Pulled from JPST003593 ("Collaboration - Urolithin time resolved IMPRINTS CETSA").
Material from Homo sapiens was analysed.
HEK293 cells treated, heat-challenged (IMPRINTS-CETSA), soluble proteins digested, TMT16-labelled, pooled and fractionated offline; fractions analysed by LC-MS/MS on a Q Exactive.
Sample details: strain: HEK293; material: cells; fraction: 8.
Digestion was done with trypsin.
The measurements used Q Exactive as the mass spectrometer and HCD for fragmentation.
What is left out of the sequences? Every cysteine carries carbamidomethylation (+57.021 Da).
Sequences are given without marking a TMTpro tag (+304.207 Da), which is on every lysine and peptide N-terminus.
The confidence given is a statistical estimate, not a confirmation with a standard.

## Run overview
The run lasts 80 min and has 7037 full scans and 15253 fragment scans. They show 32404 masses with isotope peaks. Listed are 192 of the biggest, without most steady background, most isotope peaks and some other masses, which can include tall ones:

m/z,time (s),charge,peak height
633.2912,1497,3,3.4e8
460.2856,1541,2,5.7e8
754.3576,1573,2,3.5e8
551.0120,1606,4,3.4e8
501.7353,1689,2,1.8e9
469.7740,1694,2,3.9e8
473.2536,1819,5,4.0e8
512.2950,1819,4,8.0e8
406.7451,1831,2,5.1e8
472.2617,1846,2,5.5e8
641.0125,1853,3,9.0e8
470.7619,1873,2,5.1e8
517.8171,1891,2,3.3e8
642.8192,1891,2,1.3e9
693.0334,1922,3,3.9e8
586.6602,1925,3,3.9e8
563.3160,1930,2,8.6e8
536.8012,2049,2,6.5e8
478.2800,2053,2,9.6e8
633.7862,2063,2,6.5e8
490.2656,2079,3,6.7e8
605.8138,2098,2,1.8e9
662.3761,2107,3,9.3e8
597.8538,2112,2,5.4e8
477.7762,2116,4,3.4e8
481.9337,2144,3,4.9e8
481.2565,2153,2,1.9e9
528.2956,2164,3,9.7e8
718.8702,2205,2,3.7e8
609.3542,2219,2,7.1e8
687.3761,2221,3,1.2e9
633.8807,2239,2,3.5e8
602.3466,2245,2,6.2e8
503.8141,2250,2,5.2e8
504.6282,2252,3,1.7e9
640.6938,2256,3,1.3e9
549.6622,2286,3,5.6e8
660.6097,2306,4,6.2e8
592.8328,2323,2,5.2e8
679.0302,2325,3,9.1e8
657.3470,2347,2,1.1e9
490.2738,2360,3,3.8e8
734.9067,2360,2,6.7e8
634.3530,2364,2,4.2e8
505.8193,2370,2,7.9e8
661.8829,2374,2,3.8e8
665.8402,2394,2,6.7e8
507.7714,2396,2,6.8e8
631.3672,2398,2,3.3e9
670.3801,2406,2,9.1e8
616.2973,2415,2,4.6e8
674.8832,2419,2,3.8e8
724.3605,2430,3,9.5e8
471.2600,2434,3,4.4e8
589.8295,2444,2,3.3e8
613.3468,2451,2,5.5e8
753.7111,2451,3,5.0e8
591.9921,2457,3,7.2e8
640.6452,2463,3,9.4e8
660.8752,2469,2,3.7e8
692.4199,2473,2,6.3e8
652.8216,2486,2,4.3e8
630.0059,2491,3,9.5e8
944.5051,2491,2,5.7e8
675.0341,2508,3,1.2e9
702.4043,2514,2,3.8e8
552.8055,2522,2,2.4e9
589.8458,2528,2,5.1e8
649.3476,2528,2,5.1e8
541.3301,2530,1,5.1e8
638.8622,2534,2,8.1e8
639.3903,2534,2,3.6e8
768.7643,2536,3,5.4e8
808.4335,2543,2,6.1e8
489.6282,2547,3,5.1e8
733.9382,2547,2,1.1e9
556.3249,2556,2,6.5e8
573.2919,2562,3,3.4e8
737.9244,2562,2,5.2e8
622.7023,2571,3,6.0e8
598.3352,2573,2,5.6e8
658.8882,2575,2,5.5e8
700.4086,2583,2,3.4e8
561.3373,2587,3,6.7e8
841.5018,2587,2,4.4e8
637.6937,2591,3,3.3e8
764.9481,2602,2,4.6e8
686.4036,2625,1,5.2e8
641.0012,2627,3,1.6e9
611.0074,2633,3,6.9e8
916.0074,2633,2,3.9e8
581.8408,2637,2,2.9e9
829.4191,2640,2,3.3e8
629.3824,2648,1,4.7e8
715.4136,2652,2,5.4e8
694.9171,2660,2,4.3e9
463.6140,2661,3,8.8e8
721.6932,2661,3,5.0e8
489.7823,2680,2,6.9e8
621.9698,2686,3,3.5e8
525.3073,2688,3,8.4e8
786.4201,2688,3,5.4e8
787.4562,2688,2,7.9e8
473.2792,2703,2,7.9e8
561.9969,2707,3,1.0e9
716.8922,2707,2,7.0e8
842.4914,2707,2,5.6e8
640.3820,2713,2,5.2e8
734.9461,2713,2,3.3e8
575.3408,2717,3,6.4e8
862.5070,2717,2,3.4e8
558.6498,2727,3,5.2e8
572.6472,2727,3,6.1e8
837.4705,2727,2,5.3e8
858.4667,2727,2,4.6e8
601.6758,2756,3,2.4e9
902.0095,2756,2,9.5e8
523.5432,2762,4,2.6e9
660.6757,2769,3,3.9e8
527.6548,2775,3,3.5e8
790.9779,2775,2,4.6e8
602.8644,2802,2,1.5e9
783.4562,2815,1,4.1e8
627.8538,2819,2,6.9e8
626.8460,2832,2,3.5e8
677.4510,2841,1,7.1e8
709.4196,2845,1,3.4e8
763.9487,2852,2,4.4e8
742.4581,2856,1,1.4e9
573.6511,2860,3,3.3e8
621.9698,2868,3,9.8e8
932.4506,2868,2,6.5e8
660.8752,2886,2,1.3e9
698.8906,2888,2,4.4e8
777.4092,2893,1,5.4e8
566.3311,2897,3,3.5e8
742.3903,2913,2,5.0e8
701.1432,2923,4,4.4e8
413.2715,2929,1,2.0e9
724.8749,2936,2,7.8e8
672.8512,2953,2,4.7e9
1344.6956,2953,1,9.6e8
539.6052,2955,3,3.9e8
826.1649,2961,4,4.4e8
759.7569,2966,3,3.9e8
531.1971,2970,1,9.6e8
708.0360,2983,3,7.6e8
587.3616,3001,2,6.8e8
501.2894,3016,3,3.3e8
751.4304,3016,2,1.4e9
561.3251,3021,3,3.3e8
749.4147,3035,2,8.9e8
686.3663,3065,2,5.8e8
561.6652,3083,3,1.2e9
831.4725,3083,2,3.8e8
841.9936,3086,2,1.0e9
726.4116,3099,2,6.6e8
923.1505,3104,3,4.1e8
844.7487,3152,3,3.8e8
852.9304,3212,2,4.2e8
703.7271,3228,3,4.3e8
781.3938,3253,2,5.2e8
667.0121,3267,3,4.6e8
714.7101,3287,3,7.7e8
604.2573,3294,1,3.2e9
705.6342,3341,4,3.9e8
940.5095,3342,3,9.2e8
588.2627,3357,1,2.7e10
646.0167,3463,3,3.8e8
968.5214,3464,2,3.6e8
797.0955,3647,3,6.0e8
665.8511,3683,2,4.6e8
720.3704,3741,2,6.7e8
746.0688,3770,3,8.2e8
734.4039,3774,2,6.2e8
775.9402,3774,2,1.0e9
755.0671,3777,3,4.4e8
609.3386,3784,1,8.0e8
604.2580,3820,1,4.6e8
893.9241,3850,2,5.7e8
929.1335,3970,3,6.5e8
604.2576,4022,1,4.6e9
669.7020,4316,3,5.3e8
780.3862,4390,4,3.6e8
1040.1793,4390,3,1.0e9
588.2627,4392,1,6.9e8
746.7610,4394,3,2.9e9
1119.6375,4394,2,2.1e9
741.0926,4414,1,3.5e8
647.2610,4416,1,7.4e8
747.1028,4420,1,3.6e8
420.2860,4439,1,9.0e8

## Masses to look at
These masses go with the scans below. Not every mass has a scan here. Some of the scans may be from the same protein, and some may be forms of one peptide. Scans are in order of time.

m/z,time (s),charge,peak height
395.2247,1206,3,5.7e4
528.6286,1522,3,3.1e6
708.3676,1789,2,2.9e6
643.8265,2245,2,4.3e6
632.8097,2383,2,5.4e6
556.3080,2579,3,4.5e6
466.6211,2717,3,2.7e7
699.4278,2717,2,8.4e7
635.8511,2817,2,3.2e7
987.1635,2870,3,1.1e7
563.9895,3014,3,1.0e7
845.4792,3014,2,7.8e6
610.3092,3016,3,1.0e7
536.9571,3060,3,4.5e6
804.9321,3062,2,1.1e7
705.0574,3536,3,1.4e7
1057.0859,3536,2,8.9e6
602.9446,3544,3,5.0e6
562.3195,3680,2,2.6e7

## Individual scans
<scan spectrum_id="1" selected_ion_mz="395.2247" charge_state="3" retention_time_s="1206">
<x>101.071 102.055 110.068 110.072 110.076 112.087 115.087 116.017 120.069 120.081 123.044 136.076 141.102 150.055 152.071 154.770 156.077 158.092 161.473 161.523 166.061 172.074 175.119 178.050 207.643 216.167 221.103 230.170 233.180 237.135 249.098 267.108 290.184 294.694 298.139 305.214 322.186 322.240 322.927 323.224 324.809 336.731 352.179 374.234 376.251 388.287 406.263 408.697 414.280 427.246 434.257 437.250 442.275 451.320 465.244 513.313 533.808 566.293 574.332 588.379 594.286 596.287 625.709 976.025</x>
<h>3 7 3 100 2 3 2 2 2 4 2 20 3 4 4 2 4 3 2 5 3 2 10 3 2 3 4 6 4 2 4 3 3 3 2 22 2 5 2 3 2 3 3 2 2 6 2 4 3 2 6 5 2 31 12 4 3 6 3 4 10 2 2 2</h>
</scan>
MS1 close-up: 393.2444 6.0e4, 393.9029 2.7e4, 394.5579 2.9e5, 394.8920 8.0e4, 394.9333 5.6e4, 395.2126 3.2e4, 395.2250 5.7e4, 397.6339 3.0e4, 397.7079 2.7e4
Proposed peptide: no confident match

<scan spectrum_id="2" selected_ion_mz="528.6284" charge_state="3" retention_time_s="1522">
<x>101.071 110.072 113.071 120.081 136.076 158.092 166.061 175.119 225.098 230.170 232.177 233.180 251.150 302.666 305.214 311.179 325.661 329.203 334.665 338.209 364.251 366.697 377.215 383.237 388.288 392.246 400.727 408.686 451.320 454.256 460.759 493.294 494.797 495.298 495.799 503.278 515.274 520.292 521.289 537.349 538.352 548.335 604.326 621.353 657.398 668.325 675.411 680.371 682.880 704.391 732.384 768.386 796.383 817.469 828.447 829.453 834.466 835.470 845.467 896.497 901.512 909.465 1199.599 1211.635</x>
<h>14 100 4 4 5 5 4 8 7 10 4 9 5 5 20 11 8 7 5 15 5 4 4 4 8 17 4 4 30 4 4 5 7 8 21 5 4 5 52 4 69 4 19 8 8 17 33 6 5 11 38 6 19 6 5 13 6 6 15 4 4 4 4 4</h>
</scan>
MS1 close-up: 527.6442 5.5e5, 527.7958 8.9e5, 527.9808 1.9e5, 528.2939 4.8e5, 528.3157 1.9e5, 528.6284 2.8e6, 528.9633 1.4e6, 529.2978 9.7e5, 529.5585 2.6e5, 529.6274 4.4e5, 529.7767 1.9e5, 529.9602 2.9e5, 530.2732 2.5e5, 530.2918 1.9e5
Proposed peptide: SEM(ox)QIHSK, confident
From: Zinc finger protein 384 (ZNF384, Q8TF68) (or a close relative)
Labelled peaks:
* 451.320 = y1
* 538.352 = y2
* 675.411 = y3
* 338.209 = y3(2+)
* 392.246 = b1
* 521.289 = b2
* 668.325 = b3
* 796.383 = b4
* 909.465 = b5
* 657.398 = y3-H2O
* 329.203 = y3-H2O(2+)
* 503.278 = b2-H2O
* 604.326 = b3-CH4SO
* 732.384 = b4-CH4SO
* 845.467 = b5-CH4SO
* 364.251 = a1
* 493.294 = a2
* 768.386 = a4
* 225.098 = internal HS
* 251.150 = internal IH
* 101.071 = immonium Q
* 110.072 = immonium H
* 305.214 = cleaved tag

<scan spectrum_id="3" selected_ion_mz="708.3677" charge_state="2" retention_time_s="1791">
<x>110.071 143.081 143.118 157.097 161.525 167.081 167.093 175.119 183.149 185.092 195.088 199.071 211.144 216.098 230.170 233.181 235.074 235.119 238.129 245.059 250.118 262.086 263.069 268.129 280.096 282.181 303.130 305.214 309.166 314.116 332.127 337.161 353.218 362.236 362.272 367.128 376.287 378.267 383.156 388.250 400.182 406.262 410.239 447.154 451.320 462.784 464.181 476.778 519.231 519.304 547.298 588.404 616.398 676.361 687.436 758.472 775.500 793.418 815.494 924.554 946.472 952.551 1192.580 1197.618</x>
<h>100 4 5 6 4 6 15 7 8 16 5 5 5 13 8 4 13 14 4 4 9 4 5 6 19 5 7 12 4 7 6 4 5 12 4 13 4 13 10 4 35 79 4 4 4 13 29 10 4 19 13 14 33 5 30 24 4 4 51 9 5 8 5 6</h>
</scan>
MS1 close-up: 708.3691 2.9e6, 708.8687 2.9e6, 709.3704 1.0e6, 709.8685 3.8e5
Proposed peptide: TPIAAGHPSM(ox)N, confident
From: Isocitrate dehydrogenase [NAD] subunit alpha, mitochondrial (IDH3A, P50213)
Labelled peaks:
* 280.096 = y2
* 367.128 = y3
* 464.181 = y4
* 406.262 = b1
* 616.398 = b3
* 687.436 = b4
* 758.472 = b5
* 815.494 = b6
* 952.551 = b7
* 476.778 = b7(2+)
* 216.098 = y2-CH4SO
* 262.086 = y2-H2O
* 263.069 = y2-NH3
* 303.130 = y3-CH4SO
* 400.182 = y4-CH4SO
* 447.154 = y4-NH3
* 946.472 = y10-CH4SO
* 378.267 = a1
* 588.404 = a3
* 924.554 = a7
* 143.081 = internal AA
* 157.097 = internal PS-CO
* 167.081 = internal PS-H2O
* 167.093 = internal GH-CO
* 183.149 = internal PI-CO
* 185.092 = internal PS
* 195.088 = internal GH
* 211.144 = internal PI
* 235.074 = internal SM(ox)
* 235.119 = internal HP
* 282.181 = internal PIA
* 314.116 = internal PSM(ox)-H2O
* 332.127 = internal PSM(ox)
* 337.161 = internal AAGH
* 353.218 = internal PIAA
* 410.239 = internal PIAAG
* 547.298 = internal PIAAGH
* 110.071 = immonium H
* 305.214 = cleaved tag

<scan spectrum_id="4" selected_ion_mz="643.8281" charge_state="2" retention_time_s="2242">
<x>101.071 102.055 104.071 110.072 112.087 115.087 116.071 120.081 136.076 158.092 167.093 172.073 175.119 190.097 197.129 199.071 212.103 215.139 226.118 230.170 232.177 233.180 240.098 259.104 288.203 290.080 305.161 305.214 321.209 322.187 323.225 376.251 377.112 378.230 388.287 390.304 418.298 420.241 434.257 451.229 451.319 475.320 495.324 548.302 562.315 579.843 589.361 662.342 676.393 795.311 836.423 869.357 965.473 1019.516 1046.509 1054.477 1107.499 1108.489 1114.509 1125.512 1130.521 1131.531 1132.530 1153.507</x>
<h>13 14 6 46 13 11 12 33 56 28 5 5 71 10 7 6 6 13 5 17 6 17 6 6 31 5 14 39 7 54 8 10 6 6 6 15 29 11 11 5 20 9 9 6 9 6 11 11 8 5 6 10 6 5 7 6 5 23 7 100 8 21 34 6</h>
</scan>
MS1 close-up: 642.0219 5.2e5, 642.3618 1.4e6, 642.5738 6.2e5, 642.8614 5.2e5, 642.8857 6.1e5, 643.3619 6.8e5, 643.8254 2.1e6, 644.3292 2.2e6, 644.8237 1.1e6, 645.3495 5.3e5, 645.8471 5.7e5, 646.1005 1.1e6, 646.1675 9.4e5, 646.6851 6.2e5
Proposed peptide: LGNSCEFR, confident
From: Double-stranded RNA-specific adenosine deaminase (ADAR, P55265)
Labelled peaks:
* 175.119 = y1
* 322.187 = y2
* 451.229 = y3
* 869.357 = y7
* 418.298 = b1
* 475.320 = b2
* 589.361 = b3
* 676.393 = b4
* 836.423 = b5
* 965.473 = b6
* 158.092 = y1-NH3
* 305.161 = y2-NH3
* 795.311 = y6-NH3
* 390.304 = a1
* 259.104 = internal GNS
* 377.112 = internal SCE
* 102.055 = immonium E
* 112.087 = immonium R-NH3
* 120.081 = immonium F
* 305.214 = cleaved tag

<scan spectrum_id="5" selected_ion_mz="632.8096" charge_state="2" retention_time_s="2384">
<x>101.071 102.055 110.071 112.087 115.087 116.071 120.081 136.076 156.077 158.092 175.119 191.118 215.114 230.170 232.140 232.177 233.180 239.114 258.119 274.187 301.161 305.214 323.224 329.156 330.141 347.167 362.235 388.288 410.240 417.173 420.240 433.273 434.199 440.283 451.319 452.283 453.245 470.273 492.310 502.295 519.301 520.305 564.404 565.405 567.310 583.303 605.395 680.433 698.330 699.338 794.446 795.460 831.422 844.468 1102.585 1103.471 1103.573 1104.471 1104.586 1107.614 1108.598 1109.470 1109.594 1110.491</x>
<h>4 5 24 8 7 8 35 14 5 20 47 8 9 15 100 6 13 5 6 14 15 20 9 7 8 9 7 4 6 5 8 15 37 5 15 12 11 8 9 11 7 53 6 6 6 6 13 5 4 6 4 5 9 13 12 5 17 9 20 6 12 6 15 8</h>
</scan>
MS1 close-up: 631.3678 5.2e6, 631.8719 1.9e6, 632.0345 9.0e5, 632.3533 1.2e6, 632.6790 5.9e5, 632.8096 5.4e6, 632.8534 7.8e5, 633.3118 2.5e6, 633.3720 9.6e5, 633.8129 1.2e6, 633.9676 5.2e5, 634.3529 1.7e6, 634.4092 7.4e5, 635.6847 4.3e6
Proposed peptide: FYTDSN(deam)GR, confident
From: Lysosomal alpha-mannosidase (MAN2B1, O00754)
Labelled peaks:
* 175.119 = y1
* 232.140 = y2
* 347.167 = y3
* 434.199 = y4
* 452.283 = b1
* 831.422 = b4
* 158.092 = y1-NH3
* 215.114 = y2-NH3
* 329.156 = y3-H2O
* 330.141 = y3-NH3
* 417.173 = y4-NH3
* 112.087 = immonium R-NH3
* 120.081 = immonium F
* 136.076 = immonium Y
* 305.214 = cleaved tag

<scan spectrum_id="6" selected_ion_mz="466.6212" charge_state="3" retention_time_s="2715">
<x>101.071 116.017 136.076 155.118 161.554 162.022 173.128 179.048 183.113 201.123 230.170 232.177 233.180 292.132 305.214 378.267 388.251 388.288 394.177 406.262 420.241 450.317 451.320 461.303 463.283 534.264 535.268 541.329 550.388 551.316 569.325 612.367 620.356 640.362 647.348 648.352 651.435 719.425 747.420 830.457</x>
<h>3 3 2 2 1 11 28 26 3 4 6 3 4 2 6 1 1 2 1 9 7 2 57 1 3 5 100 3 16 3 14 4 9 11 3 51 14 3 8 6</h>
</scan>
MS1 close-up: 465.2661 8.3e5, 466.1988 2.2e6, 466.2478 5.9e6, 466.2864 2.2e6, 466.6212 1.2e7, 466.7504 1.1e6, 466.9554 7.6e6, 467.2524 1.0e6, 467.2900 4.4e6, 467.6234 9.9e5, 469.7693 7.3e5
Proposed peptide: DDLVTVK, confident
From: Dihydrolipoyllysine-residue succinyltransferase component of 2-oxoglutarate dehydrogenase complex, mitochondrial (DLST, P36957)
Labelled peaks:
* 451.320 = y1
* 550.388 = y2
* 651.435 = y3
* 420.241 = b1
* 535.268 = b2
* 648.352 = b3
* 747.420 = b4
* 830.457 = b5-H2O
* 620.356 = a3
* 719.425 = a4
* 173.128 = internal VT-CO
* 183.113 = internal VT-H2O
* 201.123 = internal VT
* 305.214 = cleaved tag

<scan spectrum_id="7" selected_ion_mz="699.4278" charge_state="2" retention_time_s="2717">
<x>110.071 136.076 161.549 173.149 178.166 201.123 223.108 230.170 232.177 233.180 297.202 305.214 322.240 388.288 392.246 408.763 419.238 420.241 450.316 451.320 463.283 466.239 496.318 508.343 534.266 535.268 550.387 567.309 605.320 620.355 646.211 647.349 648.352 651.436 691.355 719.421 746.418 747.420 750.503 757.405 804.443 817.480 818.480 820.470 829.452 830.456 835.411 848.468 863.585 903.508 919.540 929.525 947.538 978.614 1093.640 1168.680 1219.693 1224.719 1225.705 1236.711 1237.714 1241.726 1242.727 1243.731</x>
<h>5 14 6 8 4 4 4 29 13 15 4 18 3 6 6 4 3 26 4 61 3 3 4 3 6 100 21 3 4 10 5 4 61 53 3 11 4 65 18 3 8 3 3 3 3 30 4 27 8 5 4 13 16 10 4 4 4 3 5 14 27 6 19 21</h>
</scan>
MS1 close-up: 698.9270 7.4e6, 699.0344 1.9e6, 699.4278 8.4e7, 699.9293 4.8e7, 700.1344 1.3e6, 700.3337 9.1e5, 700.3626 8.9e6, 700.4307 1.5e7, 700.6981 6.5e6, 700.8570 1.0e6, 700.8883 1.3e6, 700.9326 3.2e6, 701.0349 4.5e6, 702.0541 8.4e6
The same neutral mass as scan 6, in a different charge state and at about the same time. The peaks in common include scan 6's b1, b2, b3, b4, y1, y2 and y3.
Proposed peptide: DDLVTVK, confident
From: Dihydrolipoyllysine-residue succinyltransferase component of 2-oxoglutarate dehydrogenase complex, mitochondrial (DLST, P36957)
Labelled peaks:
* 451.320 = y1
* 550.387 = y2
* 651.436 = y3
* 750.503 = y4
* 863.585 = y5
* 978.614 = y6
* 420.241 = b1
* 535.268 = b2
* 648.352 = b3
* 747.420 = b4
* 848.468 = b5
* 947.538 = b6
* 830.456 = b5-H2O
* 929.525 = b6-H2O
* 392.246 = a1
* 620.355 = a3
* 719.421 = a4
* 820.470 = a5
* 919.540 = a6
* 201.123 = internal VT
* 305.214 = cleaved tag

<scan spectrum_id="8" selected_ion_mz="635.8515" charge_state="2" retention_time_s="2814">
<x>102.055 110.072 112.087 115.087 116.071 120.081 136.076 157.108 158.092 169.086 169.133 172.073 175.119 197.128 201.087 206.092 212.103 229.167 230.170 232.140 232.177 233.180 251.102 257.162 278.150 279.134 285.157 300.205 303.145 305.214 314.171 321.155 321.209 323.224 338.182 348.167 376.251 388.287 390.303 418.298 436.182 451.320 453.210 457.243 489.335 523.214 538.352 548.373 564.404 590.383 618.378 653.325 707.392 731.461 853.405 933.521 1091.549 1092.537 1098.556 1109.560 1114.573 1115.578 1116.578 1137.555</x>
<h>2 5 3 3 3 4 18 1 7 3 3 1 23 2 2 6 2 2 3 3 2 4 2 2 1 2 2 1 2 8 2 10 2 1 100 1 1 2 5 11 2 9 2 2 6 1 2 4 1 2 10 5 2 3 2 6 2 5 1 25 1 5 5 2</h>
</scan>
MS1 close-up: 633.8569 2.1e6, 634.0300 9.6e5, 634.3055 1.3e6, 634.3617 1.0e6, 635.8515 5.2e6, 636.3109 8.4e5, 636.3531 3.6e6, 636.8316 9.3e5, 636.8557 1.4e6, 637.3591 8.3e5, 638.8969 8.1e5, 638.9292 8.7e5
Proposed peptide: LAELSDYR, confident
From: RNA-binding protein 14 (RBM14, Q96PK6)
Labelled peaks:
* 175.119 = y1
* 338.182 = y2
* 453.210 = y3
* 653.325 = y5
* 853.405 = y7
* 418.298 = b1
* 489.335 = b2
* 618.378 = b3
* 731.461 = b4
* 933.521 = b6
* 157.108 = y1-H2O
* 158.092 = y1-NH3
* 321.155 = y2-NH3
* 436.182 = y3-NH3
* 523.214 = y4-NH3
* 390.303 = a1
* 590.383 = a3
* 201.087 = internal AE
* 314.171 = internal AEL
* 102.055 = immonium E
* 112.087 = immonium R-NH3
* 136.076 = immonium Y
* 305.214 = cleaved tag

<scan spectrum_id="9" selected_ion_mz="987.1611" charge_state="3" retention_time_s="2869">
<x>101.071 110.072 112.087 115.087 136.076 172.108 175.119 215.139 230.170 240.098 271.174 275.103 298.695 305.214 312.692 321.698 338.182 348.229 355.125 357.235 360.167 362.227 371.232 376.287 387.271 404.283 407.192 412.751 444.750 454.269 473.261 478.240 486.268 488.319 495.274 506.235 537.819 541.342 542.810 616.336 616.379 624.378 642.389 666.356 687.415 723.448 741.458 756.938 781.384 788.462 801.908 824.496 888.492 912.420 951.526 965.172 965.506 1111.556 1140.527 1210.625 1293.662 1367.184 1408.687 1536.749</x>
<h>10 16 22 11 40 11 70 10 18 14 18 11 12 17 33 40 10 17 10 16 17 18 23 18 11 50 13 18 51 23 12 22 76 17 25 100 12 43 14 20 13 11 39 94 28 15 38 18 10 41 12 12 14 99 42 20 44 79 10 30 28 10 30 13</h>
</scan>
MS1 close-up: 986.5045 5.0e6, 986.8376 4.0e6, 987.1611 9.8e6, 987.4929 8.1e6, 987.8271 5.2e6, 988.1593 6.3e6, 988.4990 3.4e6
Proposed peptide: VHTVM(ox)TLEQQDM(ox)VCYTAQTLVR, confident
From: Interleukin enhancer-binding factor 2 (ILF2, Q12905)
Labelled peaks:
* 175.119 = y1
* 387.271 = y3
* 488.319 = y4
* 616.379 = y5
* 687.415 = y6
* 788.462 = y7
* 951.526 = y8
* 1111.556 = y9
* 1210.625 = y10
* 404.283 = b1
* 541.342 = b2
* 271.174 = b2(2+)
* 642.389 = b3
* 321.698 = b3(2+)
* 741.458 = b4
* 371.232 = b4(2+)
* 888.492 = b5
* 444.750 = b5(2+)
* 495.274 = b6(2+)
* 616.336 = b8(2+)
* 801.908 = b11(2+)
* 1293.662 = y11-CH4SO
* 1408.687 = y12-CH4SO
* 1536.749 = y13-CH4SO
* 624.378 = b3-H2O
* 312.692 = b3-H2O(2+)
* 723.448 = b4-H2O
* 362.227 = b4-H2O(2+)
* 824.496 = b5-CH4SO
* 486.268 = b6-H2O(2+)
* 542.810 = b7-H2O(2+)
* 376.287 = a1
* 215.139 = internal TL
* 338.182 = internal HTV
* 101.071 = immonium Q
* 110.072 = immonium H
* 112.087 = immonium R-NH3
* 136.076 = immonium Y
* 305.214 = cleaved tag

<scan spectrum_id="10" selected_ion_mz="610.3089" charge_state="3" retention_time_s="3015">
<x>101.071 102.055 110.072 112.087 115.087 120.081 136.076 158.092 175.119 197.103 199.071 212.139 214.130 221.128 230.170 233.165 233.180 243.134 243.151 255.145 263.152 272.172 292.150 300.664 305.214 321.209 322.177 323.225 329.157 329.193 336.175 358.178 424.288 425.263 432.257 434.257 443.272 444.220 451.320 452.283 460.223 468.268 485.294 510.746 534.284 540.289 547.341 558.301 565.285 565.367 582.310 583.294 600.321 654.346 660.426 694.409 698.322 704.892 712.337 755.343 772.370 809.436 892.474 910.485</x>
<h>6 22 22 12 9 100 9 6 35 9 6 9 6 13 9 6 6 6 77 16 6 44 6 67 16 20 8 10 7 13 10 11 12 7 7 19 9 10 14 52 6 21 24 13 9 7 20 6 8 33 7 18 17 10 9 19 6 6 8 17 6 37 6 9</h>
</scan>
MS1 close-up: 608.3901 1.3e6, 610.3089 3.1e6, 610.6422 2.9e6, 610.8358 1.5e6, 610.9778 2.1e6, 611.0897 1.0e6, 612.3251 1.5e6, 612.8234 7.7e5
Proposed peptide: FLEDTFGN(deam)DGRPR, confident
From: Lysosomal alpha-mannosidase (MAN2B1, O00754)
Labelled peaks:
* 175.119 = y1
* 272.172 = y2
* 485.294 = y4
* 243.151 = y4(2+)
* 600.321 = y5
* 300.664 = y5(2+)
* 358.178 = y6(2+)
* 772.370 = y7
* 460.223 = y8(2+)
* 510.746 = y9(2+)
* 452.283 = b1
* 565.367 = b2
* 694.409 = b3
* 809.436 = b4
* 910.485 = b5
* 158.092 = y1-NH3
* 255.145 = y2-NH3
* 468.268 = y4-NH3
* 582.310 = y5-H2O
* 583.294 = y5-NH3
* 292.150 = y5-NH3(2+)
* 698.322 = y6-NH3
* 755.343 = y7-NH3
* 892.474 = b5-H2O
* 424.288 = a1
* 214.130 = internal GR
* 243.134 = internal LE
* 329.157 = internal DGR
* 102.055 = immonium E
* 112.087 = immonium R-NH3
* 120.081 = immonium F
* 305.214 = cleaved tag

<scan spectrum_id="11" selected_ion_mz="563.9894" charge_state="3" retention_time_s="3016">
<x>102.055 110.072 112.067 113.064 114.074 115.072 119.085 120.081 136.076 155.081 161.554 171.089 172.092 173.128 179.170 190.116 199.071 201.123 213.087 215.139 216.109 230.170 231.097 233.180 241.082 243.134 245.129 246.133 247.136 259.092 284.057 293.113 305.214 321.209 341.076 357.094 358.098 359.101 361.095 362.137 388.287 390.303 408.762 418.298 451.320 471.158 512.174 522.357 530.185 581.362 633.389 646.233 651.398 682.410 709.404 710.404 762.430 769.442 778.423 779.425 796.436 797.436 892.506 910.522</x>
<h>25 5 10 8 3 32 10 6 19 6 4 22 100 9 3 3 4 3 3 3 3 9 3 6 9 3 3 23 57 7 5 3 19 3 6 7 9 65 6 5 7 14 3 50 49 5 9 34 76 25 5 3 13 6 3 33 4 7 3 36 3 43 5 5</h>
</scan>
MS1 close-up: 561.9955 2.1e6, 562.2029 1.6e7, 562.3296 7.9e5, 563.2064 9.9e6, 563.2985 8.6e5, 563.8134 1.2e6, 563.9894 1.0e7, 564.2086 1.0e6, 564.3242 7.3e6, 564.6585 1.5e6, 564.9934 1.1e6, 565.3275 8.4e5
Proposed peptide: IYESIEEAK, confident
From: Rho-associated protein kinase 2 (ROCK2, O75116)
Labelled peaks:
* 451.320 = y1
* 522.357 = y2
* 651.398 = y3
* 418.298 = b1
* 581.362 = b2
* 710.404 = b3
* 797.436 = b4
* 910.522 = b5
* 633.389 = y3-H2O
* 762.430 = y4-H2O
* 779.425 = b4-H2O
* 892.506 = b5-H2O
* 390.303 = a1
* 682.410 = a3
* 769.442 = a4
* 102.055 = immonium E
* 136.076 = immonium Y
* 305.214 = cleaved tag

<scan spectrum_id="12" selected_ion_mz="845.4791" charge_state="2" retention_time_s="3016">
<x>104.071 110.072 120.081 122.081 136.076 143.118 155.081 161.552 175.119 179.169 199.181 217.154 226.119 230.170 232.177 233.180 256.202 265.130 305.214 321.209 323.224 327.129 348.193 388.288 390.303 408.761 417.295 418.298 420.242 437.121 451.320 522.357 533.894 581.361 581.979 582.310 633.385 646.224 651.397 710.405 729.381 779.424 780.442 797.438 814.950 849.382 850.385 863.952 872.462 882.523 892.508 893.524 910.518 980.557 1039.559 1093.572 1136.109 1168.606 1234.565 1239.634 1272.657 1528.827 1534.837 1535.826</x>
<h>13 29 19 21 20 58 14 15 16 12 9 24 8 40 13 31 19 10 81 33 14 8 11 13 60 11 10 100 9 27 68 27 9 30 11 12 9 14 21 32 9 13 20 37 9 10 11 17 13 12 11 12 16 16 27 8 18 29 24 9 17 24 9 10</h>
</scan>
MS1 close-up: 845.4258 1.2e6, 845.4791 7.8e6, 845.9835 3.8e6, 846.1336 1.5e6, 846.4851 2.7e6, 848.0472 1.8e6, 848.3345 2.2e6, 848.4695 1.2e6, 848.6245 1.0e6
Same neutral mass as scan 11, in a different charge state and at about the same time. Shared peaks include that scan's b1, b2, b3, b4, b5, y1, y2 and y3.
Proposed peptide: IYESIEEAK, confident
From: Rho-associated protein kinase 2 (ROCK2, O75116)
Labelled peaks:
* 451.320 = y1
* 522.357 = y2
* 651.397 = y3
* 780.442 = y4
* 893.524 = y5
* 980.557 = y6
* 1272.657 = y8
* 418.298 = b1
* 581.361 = b2
* 710.405 = b3
* 797.438 = b4
* 910.518 = b5
* 1039.559 = b6
* 1168.606 = b7
* 1239.634 = b8
* 633.385 = y3-H2O
* 779.424 = b4-H2O
* 892.508 = b5-H2O
* 390.303 = a1
* 882.523 = a5
* 136.076 = immonium Y
* 305.214 = cleaved tag

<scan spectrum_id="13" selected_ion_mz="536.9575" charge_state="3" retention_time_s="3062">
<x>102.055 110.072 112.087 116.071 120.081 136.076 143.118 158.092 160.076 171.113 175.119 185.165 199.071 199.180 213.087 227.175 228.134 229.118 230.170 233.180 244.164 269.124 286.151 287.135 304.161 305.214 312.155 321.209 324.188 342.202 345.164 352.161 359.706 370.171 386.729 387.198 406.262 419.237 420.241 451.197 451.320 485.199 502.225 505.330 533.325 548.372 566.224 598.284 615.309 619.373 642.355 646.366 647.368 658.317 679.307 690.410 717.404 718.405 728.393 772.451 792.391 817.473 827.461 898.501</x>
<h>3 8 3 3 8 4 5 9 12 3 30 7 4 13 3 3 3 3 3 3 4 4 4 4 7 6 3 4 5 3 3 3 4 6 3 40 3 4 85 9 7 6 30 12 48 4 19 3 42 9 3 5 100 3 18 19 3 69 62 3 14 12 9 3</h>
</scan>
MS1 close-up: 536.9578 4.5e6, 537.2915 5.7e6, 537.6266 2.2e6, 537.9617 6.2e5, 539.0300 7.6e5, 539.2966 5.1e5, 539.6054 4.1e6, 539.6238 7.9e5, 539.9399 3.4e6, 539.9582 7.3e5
Proposed peptide: DINAVLIDM(ox)ER, confident
From: Double-stranded RNA-specific adenosine deaminase (ADAR, P55265)
Labelled peaks:
* 175.119 = y1
* 304.161 = y2
* 451.197 = y3
* 566.224 = y4
* 679.307 = y5
* 792.391 = y6
* 420.241 = b1
* 533.325 = b2
* 647.368 = b3
* 718.405 = b4
* 817.473 = b5
* 158.092 = y1-NH3
* 286.151 = y2-H2O
* 287.135 = y2-NH3
* 387.198 = y3-CH4SO
* 502.225 = y4-CH4SO
* 615.309 = y5-CH4SO
* 728.393 = y6-CH4SO
* 827.461 = y7-CH4SO
* 898.501 = y8-CH4SO
* 505.330 = a2
* 619.373 = a3
* 690.410 = a4
* 143.118 = internal AV-CO
* 171.113 = internal AV
* 199.180 = internal LI-CO
* 227.175 = internal LI
* 228.134 = internal IN
* 229.118 = internal ID
* 342.202 = internal LID
* 102.055 = immonium E
* 112.087 = immonium R-NH3
* 305.214 = cleaved tag

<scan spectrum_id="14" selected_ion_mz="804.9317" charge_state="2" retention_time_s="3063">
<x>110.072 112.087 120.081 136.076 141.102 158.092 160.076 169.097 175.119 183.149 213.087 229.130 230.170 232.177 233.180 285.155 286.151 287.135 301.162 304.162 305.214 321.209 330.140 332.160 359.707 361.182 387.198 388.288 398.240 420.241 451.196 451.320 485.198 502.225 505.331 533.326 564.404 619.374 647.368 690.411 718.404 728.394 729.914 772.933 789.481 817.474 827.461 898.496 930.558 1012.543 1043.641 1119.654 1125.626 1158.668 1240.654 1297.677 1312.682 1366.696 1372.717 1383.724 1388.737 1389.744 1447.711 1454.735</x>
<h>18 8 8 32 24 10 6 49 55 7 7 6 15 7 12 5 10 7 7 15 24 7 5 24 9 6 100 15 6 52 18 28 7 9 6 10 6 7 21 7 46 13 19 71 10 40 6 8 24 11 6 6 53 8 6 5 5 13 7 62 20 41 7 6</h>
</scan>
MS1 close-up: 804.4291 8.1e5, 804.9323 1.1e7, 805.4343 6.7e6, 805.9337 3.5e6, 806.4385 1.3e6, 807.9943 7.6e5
Same neutral mass as scan 13, at another charge and at about the same time. Shared peaks include scan 13's b1, b2, b3, b4, b5, y1, y2 and y3.
Proposed peptide: DINAVLIDM(ox)ER, confident
From: Double-stranded RNA-specific adenosine deaminase (ADAR, P55265)
Labelled peaks:
* 175.119 = y1
* 304.162 = y2
* 451.196 = y3
* 420.241 = b1
* 533.326 = b2
* 647.368 = b3
* 718.404 = b4
* 817.474 = b5
* 930.558 = b6
* 1043.641 = b7
* 1158.668 = b8
* 158.092 = y1-NH3
* 286.151 = y2-H2O
* 287.135 = y2-NH3
* 387.198 = y3-CH4SO
* 502.225 = y4-CH4SO
* 728.394 = y6-CH4SO
* 827.461 = y7-CH4SO
* 898.496 = y8-CH4SO
* 1012.543 = y9-CH4SO
* 1125.626 = y10-CH4SO
* 505.331 = a2
* 619.374 = a3
* 690.411 = a4
* 789.481 = a5
* 772.933 = precursor-CH4SO(2+)
* 285.155 = internal NAV
* 398.240 = internal INAV
* 112.087 = immonium R-NH3
* 305.214 = cleaved tag

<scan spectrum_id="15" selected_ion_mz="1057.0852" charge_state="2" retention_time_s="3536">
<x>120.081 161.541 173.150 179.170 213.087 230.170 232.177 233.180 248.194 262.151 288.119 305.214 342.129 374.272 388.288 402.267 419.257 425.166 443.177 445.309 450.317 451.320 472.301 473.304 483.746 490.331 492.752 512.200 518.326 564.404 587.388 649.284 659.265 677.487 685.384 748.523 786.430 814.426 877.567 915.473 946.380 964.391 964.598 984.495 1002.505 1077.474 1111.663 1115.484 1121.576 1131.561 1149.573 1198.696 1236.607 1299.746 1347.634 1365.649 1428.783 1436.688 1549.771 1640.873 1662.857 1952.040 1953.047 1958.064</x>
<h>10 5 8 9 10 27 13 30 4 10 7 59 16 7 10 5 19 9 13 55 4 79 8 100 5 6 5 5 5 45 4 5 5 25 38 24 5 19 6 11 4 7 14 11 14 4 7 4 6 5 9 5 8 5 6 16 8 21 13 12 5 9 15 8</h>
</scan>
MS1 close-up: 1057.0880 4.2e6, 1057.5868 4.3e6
Proposed peptide: PAPDETSFSEALLK, confident
From: Interleukin enhancer-binding factor 2 (ILF2, Q12905)
Labelled peaks:
* 451.320 = y1
* 564.404 = y2
* 677.487 = y3
* 748.523 = y4
* 877.567 = y5
* 964.598 = y6
* 1111.663 = y7
* 1198.696 = y8
* 1299.746 = y9
* 1428.783 = y10
* 1640.873 = y12
* 402.267 = b1
* 473.304 = b2
* 685.384 = b4
* 814.426 = b5
* 915.473 = b6
* 1002.505 = b7
* 1149.573 = b8
* 1236.607 = b9
* 1365.649 = b10
* 1436.688 = b11
* 1549.771 = b12
* 1662.857 = b13
* 984.495 = b7-H2O
* 1131.561 = b8-H2O
* 1347.634 = b10-H2O
* 374.272 = a1
* 445.309 = a2
* 786.430 = a5
* 1121.576 = a8
* 213.087 = internal PD
* 288.119 = internal SEA
* 342.129 = internal PDE
* 443.177 = internal PDET
* 120.081 = immonium F
* 305.214 = cleaved tag

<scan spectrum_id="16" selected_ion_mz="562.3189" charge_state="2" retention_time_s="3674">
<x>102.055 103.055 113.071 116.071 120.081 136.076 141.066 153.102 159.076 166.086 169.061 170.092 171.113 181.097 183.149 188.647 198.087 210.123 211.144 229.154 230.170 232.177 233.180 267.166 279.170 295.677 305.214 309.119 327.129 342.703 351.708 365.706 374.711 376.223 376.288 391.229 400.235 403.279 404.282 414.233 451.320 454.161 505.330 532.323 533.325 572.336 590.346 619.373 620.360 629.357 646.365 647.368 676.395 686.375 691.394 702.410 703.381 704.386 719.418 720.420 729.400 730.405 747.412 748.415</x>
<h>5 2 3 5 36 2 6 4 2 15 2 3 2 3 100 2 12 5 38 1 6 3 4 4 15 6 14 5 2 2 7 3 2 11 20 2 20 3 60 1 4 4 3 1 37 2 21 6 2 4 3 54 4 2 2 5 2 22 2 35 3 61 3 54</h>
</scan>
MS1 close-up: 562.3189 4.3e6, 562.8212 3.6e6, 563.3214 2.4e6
Proposed peptide: VEGGTPLF, confident
From: Dihydrolipoyllysine-residue succinyltransferase component of 2-oxoglutarate dehydrogenase complex, mitochondrial (DLST, P36957)
Labelled peaks:
* 166.086 = y1
* 279.170 = y2
* 376.223 = y3
* 404.282 = b1
* 533.325 = b2
* 590.346 = b3
* 647.368 = b4
* 748.415 = b5
* 572.336 = b3-H2O
* 629.357 = b4-H2O
* 730.405 = b5-H2O
* 376.288 = a1
* 505.330 = a2
* 619.373 = a4
* 720.420 = a5
* 141.066 = internal GT-H2O
* 159.076 = internal GT
* 183.149 = internal PL-CO
* 211.144 = internal PL
* 102.055 = immonium E
* 120.081 = immonium F
* 305.214 = cleaved tag

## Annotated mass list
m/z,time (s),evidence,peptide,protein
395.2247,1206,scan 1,unknown,-
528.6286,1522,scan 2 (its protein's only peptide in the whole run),SEM(ox)QIHSK,ZNF384 (or a close relative) (rests on one peptide)
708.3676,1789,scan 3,TPIAAGHPSM(ox)N,IDH3A
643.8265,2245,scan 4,LGNSCEFR,ADAR
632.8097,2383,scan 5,FYTDSN(deam)GR,MAN2B1
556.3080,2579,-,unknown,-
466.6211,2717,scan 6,DDLVTVK,DLST
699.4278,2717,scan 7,DDLVTVK,DLST
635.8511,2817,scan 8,LAELSDYR,RBM14
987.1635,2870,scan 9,VHTVM(ox)TLEQQDM(ox)VCYTAQTLVR,ILF2
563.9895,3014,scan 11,IYESIEEAK,ROCK2
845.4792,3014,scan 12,IYESIEEAK,ROCK2
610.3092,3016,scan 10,FLEDTFGN(deam)DGRPR,MAN2B1
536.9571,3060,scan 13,DINAVLIDM(ox)ER,ADAR
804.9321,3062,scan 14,DINAVLIDM(ox)ER,ADAR
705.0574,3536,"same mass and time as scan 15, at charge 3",PAPDETSFSEALLK,ILF2
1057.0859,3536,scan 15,PAPDETSFSEALLK,ILF2
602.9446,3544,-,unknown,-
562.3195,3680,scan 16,VEGGTPLF,DLST

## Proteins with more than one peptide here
- Scans 4, 13 and 14: 2 peptides of Double-stranded RNA-specific adenosine deaminase (ADAR, P55265). These scans cover residues 329-339 and 626-633 of its 1226 residues.
- Scans 5 and 10: 2 peptides of Lysosomal alpha-mannosidase (MAN2B1, O00754). These scans cover residues 178-190 and 743-750 of its 1011 residues.
- Scans 6, 7 and 16: 2 peptides of Dihydrolipoyllysine-residue succinyltransferase component of 2-oxoglutarate dehydrogenase complex, mitochondrial (DLST, P36957). These scans cover residues 68-74 and 134-141 of its 453 residues.
- Scans 9 and 15: 2 peptides of Interleukin enhancer-binding factor 2 (ILF2, Q12905). These scans cover residues 46-59 and 298-319 of its 390 residues.